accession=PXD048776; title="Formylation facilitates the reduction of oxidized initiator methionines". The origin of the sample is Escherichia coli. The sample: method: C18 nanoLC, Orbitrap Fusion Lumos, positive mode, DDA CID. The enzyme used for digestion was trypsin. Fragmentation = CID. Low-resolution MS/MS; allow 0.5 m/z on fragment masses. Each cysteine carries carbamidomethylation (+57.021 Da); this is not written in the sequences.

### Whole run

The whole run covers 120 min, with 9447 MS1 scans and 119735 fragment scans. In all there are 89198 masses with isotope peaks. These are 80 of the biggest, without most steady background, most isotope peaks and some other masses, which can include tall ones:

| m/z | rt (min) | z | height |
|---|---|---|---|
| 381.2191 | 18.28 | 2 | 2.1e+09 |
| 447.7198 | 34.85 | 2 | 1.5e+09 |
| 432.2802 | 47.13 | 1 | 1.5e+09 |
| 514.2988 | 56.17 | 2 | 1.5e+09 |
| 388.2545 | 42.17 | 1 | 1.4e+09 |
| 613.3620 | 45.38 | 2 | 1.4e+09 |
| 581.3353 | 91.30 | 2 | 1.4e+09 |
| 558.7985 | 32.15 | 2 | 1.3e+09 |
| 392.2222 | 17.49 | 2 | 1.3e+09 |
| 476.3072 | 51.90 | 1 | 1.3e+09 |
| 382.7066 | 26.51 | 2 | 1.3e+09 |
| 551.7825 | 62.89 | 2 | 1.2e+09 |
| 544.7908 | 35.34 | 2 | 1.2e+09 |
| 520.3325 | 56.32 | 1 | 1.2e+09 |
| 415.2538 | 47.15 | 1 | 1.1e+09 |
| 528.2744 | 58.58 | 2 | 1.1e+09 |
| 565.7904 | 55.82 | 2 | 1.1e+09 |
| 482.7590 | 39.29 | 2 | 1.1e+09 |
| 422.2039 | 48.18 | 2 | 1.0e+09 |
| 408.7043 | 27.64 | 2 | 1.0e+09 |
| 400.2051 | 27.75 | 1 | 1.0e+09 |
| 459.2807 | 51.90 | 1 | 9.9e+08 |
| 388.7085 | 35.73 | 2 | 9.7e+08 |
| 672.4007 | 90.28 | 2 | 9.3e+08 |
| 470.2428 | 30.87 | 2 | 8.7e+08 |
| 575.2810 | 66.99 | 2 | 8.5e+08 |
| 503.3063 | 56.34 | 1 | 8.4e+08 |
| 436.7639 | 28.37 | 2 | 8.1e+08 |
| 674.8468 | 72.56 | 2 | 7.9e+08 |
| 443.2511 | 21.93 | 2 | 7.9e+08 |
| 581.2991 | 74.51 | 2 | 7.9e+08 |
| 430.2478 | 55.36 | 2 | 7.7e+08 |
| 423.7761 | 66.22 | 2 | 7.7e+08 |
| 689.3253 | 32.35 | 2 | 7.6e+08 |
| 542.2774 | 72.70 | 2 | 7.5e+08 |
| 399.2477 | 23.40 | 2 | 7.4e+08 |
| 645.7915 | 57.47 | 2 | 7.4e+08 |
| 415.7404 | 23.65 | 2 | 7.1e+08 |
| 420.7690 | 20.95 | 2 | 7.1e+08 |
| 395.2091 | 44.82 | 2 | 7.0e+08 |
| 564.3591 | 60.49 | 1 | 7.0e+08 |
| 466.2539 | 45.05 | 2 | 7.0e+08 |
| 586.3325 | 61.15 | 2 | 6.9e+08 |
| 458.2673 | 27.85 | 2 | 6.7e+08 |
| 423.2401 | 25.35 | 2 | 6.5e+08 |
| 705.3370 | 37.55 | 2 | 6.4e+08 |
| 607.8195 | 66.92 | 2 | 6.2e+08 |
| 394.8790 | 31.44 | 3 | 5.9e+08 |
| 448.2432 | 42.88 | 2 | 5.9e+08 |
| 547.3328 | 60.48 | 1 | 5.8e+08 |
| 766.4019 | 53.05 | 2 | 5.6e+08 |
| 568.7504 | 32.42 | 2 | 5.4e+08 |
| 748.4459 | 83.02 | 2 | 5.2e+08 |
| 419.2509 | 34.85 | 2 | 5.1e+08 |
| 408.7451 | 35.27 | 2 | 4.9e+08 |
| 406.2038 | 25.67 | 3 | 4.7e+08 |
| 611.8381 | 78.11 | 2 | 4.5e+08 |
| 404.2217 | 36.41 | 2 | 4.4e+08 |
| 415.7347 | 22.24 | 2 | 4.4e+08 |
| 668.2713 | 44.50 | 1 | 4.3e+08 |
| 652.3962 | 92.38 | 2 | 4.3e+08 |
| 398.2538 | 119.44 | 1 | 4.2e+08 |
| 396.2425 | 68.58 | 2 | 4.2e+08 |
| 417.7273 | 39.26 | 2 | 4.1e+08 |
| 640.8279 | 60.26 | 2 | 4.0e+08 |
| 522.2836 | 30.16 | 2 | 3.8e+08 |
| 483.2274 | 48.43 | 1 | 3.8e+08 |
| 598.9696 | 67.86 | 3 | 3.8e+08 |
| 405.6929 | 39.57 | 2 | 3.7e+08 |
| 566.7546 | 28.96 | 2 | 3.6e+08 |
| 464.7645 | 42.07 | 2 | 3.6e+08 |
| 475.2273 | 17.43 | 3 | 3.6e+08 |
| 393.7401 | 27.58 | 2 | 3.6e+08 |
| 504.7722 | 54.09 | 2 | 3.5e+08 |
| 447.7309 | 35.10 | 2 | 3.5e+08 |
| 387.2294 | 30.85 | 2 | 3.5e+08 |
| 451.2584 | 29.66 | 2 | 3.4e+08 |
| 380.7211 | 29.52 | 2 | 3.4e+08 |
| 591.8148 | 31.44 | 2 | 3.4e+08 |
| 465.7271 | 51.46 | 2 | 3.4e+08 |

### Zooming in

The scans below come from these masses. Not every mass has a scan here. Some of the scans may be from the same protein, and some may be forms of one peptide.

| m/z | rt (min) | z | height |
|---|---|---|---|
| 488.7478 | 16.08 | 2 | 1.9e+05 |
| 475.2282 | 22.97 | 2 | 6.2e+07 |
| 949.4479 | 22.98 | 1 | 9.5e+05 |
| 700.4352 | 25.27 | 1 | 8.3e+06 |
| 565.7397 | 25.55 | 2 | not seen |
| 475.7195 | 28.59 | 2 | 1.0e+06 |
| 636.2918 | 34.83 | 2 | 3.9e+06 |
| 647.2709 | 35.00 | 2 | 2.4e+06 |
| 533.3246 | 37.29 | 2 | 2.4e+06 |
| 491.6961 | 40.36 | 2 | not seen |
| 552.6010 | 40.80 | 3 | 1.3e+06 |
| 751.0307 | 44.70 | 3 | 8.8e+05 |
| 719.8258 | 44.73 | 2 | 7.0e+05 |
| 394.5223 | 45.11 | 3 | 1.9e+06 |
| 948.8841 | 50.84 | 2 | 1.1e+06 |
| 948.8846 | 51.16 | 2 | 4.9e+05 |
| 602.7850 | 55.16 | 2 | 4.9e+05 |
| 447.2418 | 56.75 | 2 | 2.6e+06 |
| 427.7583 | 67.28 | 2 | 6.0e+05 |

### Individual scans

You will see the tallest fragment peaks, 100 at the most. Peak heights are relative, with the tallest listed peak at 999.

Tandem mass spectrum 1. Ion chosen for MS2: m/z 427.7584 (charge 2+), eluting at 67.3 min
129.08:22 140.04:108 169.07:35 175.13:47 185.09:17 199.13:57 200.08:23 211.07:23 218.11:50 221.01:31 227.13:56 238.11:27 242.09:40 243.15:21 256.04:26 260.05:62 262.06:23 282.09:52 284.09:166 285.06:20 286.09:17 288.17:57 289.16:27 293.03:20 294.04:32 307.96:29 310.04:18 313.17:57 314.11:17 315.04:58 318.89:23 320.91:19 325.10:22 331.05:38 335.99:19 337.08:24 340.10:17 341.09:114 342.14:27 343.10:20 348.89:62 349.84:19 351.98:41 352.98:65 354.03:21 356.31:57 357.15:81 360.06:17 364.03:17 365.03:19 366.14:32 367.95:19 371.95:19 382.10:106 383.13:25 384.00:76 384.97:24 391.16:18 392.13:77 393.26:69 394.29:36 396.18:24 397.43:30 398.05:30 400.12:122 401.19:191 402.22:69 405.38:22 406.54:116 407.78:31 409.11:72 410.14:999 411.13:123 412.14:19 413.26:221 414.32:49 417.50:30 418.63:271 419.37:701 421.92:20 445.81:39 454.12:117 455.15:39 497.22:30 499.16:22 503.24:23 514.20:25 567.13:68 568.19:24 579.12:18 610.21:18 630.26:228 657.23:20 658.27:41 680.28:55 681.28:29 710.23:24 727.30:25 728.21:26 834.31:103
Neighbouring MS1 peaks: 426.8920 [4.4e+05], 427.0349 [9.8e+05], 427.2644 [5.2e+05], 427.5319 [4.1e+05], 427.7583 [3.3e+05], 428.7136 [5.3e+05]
Match: [-17.0265]-QASAILIR
Match confidence: confident, 98%
Assignments: y1 = 175.13, a3 = 242.09, y2 = 288.17, b4 = 341.09, y3 = 401.19, y3 M+1 = 402.22, precursor-H2O++ = 418.63, b5 = 454.12, b5 M+1 = 455.15, y4 = 514.20, b7 = 680.28, b7 M+1 = 681.28

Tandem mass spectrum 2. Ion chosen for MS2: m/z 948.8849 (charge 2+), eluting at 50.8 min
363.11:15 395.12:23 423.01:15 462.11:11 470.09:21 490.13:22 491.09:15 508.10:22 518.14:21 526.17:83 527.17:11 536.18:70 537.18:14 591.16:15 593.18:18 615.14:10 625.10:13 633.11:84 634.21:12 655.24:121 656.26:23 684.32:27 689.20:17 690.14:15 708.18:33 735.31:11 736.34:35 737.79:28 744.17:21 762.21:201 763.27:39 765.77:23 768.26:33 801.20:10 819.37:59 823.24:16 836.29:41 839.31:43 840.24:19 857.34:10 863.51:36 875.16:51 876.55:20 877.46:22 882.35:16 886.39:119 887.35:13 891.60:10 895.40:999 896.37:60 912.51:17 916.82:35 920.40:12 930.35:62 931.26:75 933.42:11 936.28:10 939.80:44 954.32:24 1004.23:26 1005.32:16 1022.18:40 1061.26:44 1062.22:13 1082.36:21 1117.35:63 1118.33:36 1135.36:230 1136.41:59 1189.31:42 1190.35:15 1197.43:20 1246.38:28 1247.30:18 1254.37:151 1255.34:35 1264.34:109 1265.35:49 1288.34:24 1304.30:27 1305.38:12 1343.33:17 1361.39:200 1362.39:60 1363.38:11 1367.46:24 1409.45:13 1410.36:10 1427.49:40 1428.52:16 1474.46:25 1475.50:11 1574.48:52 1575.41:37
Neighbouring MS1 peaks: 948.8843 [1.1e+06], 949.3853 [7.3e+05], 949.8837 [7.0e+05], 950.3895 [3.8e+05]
Match: GSDYIGDQDAIEYM[+31.9898]CK
Match confidence: probable, 90%
Assignments: a4 = 395.12, y3 = 470.09, a5 = 508.10, b5-H2O = 518.14, b5 = 536.18, b5 M+1 = 537.18, y4 = 633.11, y4 M+1 = 634.21, b7 = 708.18, y12++ = 737.79, y5-H2O = 744.17, y5 = 762.21, y5 M+1 = 763.27, b8 = 836.29, y6 = 875.16, precursor-H2O++ = 939.80, b10-H2O = 1004.23, b10 = 1022.18, y8 = 1061.26, y8 M+1 = 1062.22, b11-H2O = 1117.35, b11 = 1135.36, b11 M+1 = 1136.41, y9 = 1189.31, y9 M+1 = 1190.35, b12-H2O = 1246.38, b12 = 1264.34, b12 M+1 = 1265.35, y10 = 1304.30, y10 M+1 = 1305.38, y11 = 1361.39, y11 M+1 = 1362.39, b13 = 1427.49, b13 M+1 = 1428.52, y12 = 1474.46, y12 M+1 = 1475.50

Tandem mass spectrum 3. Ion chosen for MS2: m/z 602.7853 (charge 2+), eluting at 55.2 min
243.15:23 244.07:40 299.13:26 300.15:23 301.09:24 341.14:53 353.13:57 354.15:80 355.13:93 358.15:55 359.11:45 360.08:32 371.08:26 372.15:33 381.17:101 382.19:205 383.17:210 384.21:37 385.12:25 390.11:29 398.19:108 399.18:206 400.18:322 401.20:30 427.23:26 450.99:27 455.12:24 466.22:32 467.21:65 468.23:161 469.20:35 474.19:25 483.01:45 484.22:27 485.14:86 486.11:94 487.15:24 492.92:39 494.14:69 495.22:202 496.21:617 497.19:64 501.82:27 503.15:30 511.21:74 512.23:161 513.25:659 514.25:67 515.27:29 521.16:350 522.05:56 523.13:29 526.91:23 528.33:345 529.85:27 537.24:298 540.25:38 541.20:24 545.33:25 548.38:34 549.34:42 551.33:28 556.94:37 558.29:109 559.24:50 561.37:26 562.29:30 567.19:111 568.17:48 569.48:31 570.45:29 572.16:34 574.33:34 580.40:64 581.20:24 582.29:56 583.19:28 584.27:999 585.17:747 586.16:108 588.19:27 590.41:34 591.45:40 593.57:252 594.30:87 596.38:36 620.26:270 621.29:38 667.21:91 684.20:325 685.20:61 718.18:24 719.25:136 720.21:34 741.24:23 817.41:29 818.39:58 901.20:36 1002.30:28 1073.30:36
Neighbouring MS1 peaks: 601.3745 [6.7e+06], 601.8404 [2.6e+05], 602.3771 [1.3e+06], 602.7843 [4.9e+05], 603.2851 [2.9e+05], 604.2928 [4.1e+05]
Match: NQDGAVVGCTAL
Match confidence: confident, 99%
Assignments: b3 = 358.15, b4-NH3 = 398.19, b5-H2O = 468.23, b5 = 486.11, b5 M+1 = 487.15, y5-H2O = 503.15, y5 = 521.16, y5 M+1 = 522.05, b6-H2O = 567.19, precursor-H2O++ = 593.57, y6 = 620.26, y6 M+1 = 621.29, b7-NH3 = 667.21, b7 = 684.20, b7 M+1 = 685.20, y7 = 719.25, y7 M+1 = 720.21, b8 = 741.24, b10 = 1002.30

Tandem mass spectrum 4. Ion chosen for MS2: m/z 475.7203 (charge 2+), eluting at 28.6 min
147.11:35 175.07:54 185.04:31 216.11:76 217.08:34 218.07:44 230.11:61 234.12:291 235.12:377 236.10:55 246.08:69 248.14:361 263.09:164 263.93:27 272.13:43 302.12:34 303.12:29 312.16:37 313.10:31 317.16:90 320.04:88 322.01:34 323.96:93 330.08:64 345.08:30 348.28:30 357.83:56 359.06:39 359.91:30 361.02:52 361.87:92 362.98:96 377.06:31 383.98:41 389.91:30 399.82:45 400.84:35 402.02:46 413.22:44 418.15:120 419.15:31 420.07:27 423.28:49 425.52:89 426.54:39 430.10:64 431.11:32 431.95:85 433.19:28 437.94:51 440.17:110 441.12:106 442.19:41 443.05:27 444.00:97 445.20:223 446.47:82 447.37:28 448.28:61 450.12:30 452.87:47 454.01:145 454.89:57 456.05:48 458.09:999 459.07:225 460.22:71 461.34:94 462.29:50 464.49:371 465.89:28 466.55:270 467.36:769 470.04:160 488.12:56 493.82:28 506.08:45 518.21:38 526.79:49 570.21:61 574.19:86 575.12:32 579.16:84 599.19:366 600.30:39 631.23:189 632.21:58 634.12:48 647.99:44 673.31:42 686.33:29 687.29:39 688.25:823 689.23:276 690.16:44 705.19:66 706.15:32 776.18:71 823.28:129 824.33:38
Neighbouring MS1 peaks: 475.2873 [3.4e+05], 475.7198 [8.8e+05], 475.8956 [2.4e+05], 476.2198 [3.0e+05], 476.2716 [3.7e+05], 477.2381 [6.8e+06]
Match: N[+0.9840]FGGEQAAR
Match confidence: confident, 98%
Assignments: y1 = 175.07, a2 = 235.12, b2 = 263.09, b3-H2O = 302.12, y3 = 317.16, b3 = 320.04, b4 = 377.06, y8++ = 418.15, y4 = 445.20, precursor-H2O++ = 466.55, b5-H2O = 488.12, b5 = 506.08, y5 = 574.19, y5 M+1 = 575.12, y6 = 631.23, y6 M+1 = 632.21, b6 = 634.12, b7-H2O = 687.29, y7 = 688.25, y7 M+1 = 689.23, b7 = 705.19, b7 M+1 = 706.15, b8 = 776.18

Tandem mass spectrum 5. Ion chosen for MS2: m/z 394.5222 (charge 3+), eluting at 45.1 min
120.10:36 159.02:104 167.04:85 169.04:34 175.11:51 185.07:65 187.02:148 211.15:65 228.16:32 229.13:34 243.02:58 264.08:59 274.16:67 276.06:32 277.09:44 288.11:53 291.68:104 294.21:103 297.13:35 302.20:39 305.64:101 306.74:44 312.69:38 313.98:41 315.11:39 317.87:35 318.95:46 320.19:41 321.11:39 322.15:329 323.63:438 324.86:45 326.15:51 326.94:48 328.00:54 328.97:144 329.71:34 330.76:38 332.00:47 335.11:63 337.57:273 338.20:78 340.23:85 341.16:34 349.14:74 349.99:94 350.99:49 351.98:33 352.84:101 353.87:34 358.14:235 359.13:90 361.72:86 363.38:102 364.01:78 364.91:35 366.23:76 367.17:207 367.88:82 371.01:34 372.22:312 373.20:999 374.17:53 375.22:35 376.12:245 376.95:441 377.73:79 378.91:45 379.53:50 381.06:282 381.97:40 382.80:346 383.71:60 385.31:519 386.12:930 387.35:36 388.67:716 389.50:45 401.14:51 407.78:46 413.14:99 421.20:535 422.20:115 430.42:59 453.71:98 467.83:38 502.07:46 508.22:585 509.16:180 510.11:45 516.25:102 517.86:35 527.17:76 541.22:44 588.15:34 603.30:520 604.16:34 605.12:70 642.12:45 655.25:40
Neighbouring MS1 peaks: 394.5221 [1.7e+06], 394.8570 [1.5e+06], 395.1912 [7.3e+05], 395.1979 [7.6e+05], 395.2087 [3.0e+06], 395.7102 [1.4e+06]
Match: M[+15.9949]QHNFSVFR
Match confidence: confident, 99%
Assignments: y1 = 175.11, b2 = 276.06, y2 = 322.15, b5++ = 337.57, b6-H2O++ = 372.22, b6++ = 381.06, y6++ = 385.31, precursor-H2O+++ = 388.67, b3 = 413.14, y3 = 421.20, y3 M+1 = 422.20, y7++ = 453.71, y4 = 508.22, y4 M+1 = 509.16, b4 = 527.17, y5 = 655.25

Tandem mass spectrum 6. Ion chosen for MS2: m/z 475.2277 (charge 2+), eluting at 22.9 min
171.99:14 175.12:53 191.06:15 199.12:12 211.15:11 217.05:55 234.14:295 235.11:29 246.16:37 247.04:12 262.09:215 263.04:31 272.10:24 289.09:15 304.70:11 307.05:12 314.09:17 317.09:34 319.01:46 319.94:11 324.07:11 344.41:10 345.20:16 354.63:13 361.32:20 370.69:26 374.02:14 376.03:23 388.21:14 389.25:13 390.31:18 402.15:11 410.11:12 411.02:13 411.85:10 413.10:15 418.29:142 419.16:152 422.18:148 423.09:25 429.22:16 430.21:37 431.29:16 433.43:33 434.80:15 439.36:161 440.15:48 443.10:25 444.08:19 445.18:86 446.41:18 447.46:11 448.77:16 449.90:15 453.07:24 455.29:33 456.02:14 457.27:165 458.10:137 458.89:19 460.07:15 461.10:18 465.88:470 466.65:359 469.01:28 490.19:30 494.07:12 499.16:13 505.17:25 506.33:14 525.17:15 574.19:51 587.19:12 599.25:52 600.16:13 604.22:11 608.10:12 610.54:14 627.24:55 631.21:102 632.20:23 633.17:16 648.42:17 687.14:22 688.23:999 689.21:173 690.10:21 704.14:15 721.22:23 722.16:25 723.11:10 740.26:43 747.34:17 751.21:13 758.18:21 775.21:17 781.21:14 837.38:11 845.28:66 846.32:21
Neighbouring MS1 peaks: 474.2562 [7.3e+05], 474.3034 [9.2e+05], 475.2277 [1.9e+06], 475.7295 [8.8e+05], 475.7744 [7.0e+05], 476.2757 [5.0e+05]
Relative to scan 4, this peptide measures about 0.99 Da lighter. The peaks in common include that scan's y1, y3, y4, y5, y6, y7 and y8++.
Match: NFGGEQAAR
Match confidence: confident, 99%
Assignments: y1 = 175.12, a2 = 234.14, y2 = 246.16, b2 = 262.09, y3 = 317.09, b3 = 319.01, b4 = 376.03, y8++ = 418.29, y4 = 445.18, precursor-H2O++ = 465.88, b5 = 505.17, y5 = 574.19, y6 = 631.21, y6 M+1 = 632.20, b7-NH3 = 687.14, y7 = 688.23, y7 M+1 = 689.21, b8-NH3 = 758.18

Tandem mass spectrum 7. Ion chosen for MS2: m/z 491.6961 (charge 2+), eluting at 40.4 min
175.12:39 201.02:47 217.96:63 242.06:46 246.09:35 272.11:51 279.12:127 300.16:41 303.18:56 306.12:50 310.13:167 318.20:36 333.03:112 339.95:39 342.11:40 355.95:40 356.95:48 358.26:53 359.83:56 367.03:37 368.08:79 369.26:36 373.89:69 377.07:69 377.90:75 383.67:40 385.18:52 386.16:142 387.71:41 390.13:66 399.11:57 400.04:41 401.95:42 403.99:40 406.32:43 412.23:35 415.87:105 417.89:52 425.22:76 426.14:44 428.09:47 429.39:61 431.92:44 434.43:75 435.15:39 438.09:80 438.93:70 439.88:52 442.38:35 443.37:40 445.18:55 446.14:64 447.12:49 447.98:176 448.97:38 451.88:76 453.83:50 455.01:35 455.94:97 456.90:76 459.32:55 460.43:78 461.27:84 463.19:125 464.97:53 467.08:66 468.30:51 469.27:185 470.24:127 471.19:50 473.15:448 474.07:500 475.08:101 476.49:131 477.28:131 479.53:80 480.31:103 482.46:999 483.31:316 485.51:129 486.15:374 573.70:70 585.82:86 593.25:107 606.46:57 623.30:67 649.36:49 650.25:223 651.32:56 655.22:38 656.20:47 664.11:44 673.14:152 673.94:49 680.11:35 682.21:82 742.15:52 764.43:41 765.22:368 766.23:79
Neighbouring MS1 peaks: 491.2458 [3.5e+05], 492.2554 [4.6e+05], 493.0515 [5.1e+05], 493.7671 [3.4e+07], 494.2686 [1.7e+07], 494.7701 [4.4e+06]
Match: GCDGPWGPH
Match confidence: probable, 95%
Assignments: b2 = 217.96, y3 = 310.13, b3 = 333.03, b4 = 390.13, y8++ = 463.19, precursor-H2O++ = 482.46, y5 = 593.25, y6 = 650.25, y6 M+1 = 651.32, b6-H2O = 655.22, b6 = 673.14, b6 M+1 = 673.94, y7 = 765.22, y7 M+1 = 766.23

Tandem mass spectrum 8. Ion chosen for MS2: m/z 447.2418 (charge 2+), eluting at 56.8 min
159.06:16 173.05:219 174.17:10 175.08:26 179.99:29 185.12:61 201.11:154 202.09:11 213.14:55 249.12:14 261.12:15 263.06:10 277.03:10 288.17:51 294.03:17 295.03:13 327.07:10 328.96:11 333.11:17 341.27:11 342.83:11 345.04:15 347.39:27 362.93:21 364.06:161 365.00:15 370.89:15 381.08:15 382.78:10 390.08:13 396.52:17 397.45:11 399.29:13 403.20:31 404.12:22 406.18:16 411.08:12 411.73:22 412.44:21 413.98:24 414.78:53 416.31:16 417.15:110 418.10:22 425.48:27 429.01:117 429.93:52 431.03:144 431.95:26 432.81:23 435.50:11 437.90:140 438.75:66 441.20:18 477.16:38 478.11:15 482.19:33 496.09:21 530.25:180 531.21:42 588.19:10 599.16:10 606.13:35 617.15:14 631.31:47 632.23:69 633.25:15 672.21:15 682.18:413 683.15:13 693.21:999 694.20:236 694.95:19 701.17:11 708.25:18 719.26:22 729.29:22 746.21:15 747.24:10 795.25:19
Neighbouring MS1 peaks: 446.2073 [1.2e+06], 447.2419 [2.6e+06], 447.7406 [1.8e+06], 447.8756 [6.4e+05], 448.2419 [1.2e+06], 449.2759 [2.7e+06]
Match: SIM[+31.9898]IEIR
Match confidence: probable, 90%
Assignments: a2 = 173.05, y1 = 175.08, b2 = 201.11, y2 = 288.17, b3 = 364.06, b3 M+1 = 365.00, y3 = 417.15, y3 M+1 = 418.10, precursor-H2O++ = 437.90, b4 = 477.16, b4 M+1 = 478.11, y4 = 530.25, y4 M+1 = 531.21, b5 = 606.13, y5 = 693.21, y5 M+1 = 694.20, b6 = 719.26

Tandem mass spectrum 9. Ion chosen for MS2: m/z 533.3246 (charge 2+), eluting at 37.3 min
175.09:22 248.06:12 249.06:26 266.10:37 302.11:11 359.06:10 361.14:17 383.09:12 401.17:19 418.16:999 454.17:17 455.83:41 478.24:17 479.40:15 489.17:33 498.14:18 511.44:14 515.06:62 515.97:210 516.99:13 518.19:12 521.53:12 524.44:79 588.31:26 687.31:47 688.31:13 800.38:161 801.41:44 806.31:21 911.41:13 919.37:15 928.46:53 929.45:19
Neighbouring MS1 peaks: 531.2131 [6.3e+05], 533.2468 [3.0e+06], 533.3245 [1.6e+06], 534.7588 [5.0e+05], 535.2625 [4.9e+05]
Match: HQLVVTQLK
Match confidence: confident, 99%
Assignments: b2-NH3 = 249.06, b2 = 266.10, y8-H2O++ = 455.83, y4 = 489.17, precursor-H2O++ = 524.44, y5 = 588.31, y6 = 687.31, y6 M+1 = 688.31, y7 = 800.38, y7 M+1 = 801.41, b7 = 806.31, y8 = 928.46, y8 M+1 = 929.45

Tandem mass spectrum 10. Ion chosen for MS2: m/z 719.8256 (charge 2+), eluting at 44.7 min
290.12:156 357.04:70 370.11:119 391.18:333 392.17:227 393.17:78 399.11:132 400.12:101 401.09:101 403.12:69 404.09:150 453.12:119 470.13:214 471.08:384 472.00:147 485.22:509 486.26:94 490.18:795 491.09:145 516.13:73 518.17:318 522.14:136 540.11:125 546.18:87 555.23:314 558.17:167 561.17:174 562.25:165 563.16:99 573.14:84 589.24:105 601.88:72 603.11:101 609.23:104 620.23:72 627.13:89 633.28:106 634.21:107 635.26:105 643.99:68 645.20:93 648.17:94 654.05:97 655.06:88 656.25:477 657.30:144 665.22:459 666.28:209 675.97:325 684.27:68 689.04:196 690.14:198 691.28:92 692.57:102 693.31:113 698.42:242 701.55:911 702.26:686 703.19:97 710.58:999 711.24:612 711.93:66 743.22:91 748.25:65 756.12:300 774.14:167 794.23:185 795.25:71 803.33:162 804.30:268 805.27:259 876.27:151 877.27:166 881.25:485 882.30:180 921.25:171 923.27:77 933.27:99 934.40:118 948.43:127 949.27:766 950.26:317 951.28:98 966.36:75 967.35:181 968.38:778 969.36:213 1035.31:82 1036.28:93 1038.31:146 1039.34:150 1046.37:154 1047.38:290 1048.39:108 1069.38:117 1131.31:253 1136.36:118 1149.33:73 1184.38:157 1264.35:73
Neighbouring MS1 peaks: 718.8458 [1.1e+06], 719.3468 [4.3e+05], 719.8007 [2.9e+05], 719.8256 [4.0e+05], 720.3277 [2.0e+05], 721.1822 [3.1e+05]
Match: [+26.0157]-LDDTSSEFNTQR
Match confidence: probable, 90%
Assignments: b3 = 370.11, y3 = 404.09, b4-H2O = 453.12, b4 = 471.08, b4 M+1 = 472.00, y8++ = 485.22, y4 = 518.17, b5-H2O = 540.11, b5 = 558.17, b6-H2O = 627.13, b6 = 645.20, y5 = 665.22, y5 M+1 = 666.28, precursor-H2O++ = 710.58, b7-H2O = 756.12, b7 = 774.14, y6 = 794.23, y6 M+1 = 795.25, y7 = 881.25, y7 M+1 = 882.30, b8 = 921.25, y8 = 968.38, y8 M+1 = 969.36, b9 = 1035.31, y9 = 1069.38, b10 = 1136.36, y10 = 1184.38, b11 = 1264.35

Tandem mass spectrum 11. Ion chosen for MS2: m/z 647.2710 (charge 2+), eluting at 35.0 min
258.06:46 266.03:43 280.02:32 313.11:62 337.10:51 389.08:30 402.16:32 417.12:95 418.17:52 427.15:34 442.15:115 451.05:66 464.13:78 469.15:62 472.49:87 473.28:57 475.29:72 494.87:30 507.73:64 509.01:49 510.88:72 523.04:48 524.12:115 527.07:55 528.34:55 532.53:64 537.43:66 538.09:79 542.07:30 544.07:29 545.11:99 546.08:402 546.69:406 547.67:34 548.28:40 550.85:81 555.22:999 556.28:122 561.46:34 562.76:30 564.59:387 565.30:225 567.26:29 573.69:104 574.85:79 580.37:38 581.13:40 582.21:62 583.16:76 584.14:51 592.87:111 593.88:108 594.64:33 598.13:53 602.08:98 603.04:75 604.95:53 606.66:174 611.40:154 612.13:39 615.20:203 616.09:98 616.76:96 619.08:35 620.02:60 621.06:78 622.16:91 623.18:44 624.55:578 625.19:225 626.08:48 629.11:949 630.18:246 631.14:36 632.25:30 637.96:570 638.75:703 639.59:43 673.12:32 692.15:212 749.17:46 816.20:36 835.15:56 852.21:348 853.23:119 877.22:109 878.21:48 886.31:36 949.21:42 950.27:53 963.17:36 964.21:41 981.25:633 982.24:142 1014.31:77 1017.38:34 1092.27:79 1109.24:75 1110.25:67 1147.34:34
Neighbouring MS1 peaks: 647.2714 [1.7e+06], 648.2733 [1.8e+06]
Match: ALQECM[+15.9949]QHNF
Match confidence: confident, 99%
Assignments: y2 = 280.02, b3 = 313.11, y3 = 417.12, b4 = 442.15, y4 = 545.11, y8++ = 555.22, b9++ = 564.59, b5 = 602.08, precursor-H2O++ = 637.96, y5 = 692.15, b6 = 749.17, y6 = 852.21, y6 M+1 = 853.23, b7 = 877.22, b7 M+1 = 878.21, y7-NH3 = 964.21, y7 = 981.25, y7 M+1 = 982.24, b8 = 1014.31, y8-NH3 = 1092.27, y8 = 1109.24, y8 M+1 = 1110.25

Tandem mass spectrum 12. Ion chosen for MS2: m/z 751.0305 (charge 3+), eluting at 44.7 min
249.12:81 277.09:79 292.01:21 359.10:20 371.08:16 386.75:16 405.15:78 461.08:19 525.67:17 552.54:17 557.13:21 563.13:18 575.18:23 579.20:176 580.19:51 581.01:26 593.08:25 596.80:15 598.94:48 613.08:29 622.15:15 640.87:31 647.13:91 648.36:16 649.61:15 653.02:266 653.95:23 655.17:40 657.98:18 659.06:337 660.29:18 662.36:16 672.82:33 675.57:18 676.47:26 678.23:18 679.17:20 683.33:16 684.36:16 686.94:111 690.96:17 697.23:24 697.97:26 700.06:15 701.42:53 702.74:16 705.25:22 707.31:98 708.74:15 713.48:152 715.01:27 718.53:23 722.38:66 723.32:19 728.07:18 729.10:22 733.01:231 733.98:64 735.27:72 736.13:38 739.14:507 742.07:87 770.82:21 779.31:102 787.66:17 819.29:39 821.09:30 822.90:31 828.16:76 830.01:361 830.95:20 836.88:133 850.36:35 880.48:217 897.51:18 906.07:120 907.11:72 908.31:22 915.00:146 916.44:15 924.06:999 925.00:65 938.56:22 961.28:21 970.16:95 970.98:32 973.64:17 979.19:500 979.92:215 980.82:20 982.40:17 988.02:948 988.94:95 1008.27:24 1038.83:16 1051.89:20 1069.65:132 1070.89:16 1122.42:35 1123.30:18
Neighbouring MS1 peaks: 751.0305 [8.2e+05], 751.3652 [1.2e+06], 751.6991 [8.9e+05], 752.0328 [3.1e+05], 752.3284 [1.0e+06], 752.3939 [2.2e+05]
Match: IYQSTTNAHINTGDGVGM[+31.9898]AIR
Match confidence: probable, 85%
Assignments: a2 = 249.12, b2 = 277.09, y3 = 359.10, b3 = 405.15, y5 = 579.20, y5 M+1 = 580.19, y19+++ = 659.06, b12++ = 672.82, y13++ = 686.94, b13++ = 701.42, y20+++ or y14-H2O++ = 713.48, y14++ = 722.38, y7 = 735.27, y7 M+1 = 736.13, y15++ = 779.31, y16++ = 830.01, b16++ = 836.88, y8 = 850.36, y17++ = 880.48, y18-H2O++ = 915.00, y18++ = 924.06, y19-H2O++ = 979.19, y19++ = 988.02, y20++ = 1069.65, y11 = 1122.42, y11 M+1 = 1123.30

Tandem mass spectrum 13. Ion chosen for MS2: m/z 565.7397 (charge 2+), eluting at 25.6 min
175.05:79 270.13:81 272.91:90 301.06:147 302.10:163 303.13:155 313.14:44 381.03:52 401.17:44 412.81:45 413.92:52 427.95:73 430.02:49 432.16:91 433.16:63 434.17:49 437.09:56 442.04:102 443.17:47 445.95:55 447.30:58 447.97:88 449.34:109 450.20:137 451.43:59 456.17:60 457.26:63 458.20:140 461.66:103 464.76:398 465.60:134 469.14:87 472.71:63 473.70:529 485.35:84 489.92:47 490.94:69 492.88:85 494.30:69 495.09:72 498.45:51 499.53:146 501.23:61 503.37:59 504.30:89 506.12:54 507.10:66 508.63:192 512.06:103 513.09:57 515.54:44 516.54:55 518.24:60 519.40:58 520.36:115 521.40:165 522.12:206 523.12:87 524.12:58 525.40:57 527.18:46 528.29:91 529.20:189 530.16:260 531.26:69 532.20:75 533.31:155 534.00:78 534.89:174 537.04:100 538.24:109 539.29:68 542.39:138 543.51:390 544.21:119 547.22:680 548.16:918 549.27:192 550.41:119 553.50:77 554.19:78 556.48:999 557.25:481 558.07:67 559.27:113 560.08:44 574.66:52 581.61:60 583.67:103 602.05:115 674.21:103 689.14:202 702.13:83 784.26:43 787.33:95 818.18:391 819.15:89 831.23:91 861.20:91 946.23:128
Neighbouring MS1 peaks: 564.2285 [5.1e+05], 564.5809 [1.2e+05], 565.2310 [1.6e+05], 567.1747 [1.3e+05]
Compared with scan 11, this peptide measures about 163.06 Da lighter. Shared peaks include scan 11's b3, b4 and b5. Moved by the same mass, divided by the ion's charge: that scan's y5 to 529.20 (y4 here), y6 to 689.14 (y5 here), y7 to 818.18 (y6 here), y8 to 946.23 (y7 here), y8++ to 473.70 (y7++ here).
Match: ALQECMQHN
Match confidence: confident, 99%
Assignments: y2 = 270.13, b3 = 313.14, y3-NH3 = 381.03, b4 = 442.04, y7-H2O++ = 464.76, y7++ = 473.70, y4 = 529.20, y8++ = 530.16, precursor-H2O++ = 556.48, b5 = 602.05, y5 = 689.14, y6 = 818.18, y6 M+1 = 819.15, b7 = 861.20, y7 = 946.23

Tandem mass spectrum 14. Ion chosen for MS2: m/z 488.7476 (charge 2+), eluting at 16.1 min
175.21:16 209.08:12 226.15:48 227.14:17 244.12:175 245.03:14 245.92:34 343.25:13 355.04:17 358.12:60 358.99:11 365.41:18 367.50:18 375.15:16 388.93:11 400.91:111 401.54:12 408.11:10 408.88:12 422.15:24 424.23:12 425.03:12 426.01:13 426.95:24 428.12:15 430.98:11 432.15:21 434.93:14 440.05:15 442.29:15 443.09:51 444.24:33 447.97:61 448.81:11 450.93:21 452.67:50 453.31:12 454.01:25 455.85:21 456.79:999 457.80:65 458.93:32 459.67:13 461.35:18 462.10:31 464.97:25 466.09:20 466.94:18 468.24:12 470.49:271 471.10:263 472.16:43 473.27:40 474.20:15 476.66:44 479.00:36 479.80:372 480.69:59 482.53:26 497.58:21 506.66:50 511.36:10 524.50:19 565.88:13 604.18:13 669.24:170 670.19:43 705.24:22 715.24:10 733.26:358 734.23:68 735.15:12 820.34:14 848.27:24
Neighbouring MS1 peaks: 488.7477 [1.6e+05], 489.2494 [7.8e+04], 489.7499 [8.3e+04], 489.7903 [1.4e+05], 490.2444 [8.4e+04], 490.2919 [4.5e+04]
Match: RSVNM[+15.9949]EPK
Match confidence: probable, 95%
Assignments: y2 or b2 = 244.12, precursor-H2O++ = 479.80, a6 = 705.24, y6 = 733.26, y6 M+1 = 734.23

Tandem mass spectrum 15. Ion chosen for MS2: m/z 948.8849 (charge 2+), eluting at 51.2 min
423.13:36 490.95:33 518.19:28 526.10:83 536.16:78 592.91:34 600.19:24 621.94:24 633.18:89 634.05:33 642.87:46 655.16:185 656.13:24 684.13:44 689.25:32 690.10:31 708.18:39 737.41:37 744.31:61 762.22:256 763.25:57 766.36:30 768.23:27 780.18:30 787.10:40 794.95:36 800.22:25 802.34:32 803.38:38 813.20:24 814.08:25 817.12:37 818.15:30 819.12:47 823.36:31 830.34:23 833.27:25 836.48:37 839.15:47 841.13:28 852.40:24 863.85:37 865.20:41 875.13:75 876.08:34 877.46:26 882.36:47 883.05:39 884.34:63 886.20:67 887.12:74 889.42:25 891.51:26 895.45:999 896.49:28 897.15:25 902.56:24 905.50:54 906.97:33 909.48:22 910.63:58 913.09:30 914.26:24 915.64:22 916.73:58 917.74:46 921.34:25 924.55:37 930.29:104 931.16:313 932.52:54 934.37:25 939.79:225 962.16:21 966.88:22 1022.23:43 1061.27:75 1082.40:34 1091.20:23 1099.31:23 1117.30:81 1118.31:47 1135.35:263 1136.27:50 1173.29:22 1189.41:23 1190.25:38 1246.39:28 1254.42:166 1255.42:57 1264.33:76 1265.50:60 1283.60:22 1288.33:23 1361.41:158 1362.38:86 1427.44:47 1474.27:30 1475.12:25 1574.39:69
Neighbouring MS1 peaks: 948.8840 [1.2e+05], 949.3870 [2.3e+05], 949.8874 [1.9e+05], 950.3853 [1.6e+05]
The same precursor as scan 2 and at about the same time. Recurring here: scan 2's b12, b13, y4, y5, y6, y8, y9 and y11.
Match: GSDYIGDQDAIEYM[+31.9898]CK
Match confidence: probable, 90%
Assignments: b4 = 423.13, b5-H2O = 518.19, b5 = 536.16, y4 = 633.18, y4 M+1 = 634.05, b7 = 708.18, y5 = 762.22, y5 M+1 = 763.25, y6 = 875.13, y6 M+1 = 876.08, precursor-H2O++ = 939.79, b10 = 1022.23, y8 = 1061.27, b11-H2O = 1117.30, b11 = 1135.35, b11 M+1 = 1136.27, y9 = 1189.41, b12-H2O = 1246.39, b12 = 1264.33, b12 M+1 = 1265.50, y11 = 1361.41, y11 M+1 = 1362.38, b13 = 1427.44

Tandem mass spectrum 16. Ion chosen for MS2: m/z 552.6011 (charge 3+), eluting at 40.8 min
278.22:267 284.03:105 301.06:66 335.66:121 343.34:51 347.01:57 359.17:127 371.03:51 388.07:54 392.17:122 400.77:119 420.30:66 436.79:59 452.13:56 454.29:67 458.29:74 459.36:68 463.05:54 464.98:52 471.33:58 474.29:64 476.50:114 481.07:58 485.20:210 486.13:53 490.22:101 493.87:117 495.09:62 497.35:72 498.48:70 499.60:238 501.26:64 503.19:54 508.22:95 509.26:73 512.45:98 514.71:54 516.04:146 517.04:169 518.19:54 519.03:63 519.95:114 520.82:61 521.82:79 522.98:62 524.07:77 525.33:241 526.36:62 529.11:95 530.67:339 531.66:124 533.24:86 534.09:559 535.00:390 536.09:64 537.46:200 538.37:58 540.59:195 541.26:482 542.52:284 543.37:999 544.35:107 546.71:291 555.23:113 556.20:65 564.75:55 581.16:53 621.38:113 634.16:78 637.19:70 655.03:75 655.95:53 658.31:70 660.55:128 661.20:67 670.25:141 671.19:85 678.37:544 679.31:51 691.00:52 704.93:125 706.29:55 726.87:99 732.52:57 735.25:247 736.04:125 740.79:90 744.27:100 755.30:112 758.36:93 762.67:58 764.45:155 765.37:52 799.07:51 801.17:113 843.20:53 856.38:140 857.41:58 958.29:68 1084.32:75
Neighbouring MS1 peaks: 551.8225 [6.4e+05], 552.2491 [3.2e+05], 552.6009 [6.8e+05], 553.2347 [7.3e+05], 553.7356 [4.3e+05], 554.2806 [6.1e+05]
Match: WNNNRN[+0.9840]GEDPVAIR
Match confidence: probable, 95%
Assignments: y5++ = 278.22, b2-NH3 = 284.03, b2 = 301.06, y6++ = 335.66, y3 = 359.17, y4 = 458.29, b8++ = 493.87, b4 = 529.11, precursor-H2O+++ = 546.71, y5 = 555.23, y11++ = 621.38, y6 = 670.25, y12++ = 678.37, y13++ = 735.25, y8 = 856.38

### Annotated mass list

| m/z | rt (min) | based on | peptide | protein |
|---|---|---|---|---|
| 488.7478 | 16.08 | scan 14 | RSVNM[+15.9949]EPK | sdhA |
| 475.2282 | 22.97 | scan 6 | NFGGEQAAR | sdhA |
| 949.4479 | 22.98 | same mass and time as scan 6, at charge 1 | NFGGEQAAR | sdhA |
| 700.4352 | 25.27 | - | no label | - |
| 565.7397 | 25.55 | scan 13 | ALQECMQHN | sdhA |
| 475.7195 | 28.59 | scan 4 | N[+0.9840]FGGEQAAR | sdhA |
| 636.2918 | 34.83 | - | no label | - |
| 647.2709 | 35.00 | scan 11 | ALQECM[+15.9949]QHNF | sdhA |
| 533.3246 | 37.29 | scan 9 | HQLVVTQLK | fetB |
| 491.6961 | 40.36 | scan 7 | GCDGPWGPH | sdhA |
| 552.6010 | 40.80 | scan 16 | WNNNRN[+0.9840]GEDPVAIR | sdhA |
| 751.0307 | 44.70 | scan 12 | IYQSTTNAHINTGDGVGM[+31.9898]AIR | sdhA |
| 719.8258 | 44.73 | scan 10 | [+26.0157]-LDDTSSEFNTQR | sdhA |
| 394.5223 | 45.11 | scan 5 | M[+15.9949]QHNFSVFR | sdhA |
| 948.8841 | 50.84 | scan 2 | GSDYIGDQDAIEYM[+31.9898]CK | sdhA |
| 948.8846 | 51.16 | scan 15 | GSDYIGDQDAIEYM[+31.9898]CK | sdhA |
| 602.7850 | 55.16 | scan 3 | NQDGAVVGCTAL | sdhA |
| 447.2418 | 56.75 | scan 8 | SIM[+31.9898]IEIR | sdhA |
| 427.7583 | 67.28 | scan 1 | [-17.0265]-QASAILIR | fetB |

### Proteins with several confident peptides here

- Scans 1 and 9: 2 peptides of Probable iron export permease protein FetB (fetB, P77307). These scans cover residues 168-175 and 249-257 of its 259 residues.
- Scans 2, 3, 4, 5, 6, 7, 8, 10, 11, 12, 13, 14, 15 and 16: 12 peptides of Succinate dehydrogenase flavoprotein subunit (sdhA, P0AC43). These scans cover residues 75-90, 125-133, 172-183, 208-228, 292-298, 302-310, 447-460, 462-475, 499-510 and 569-576 of its 588 residues.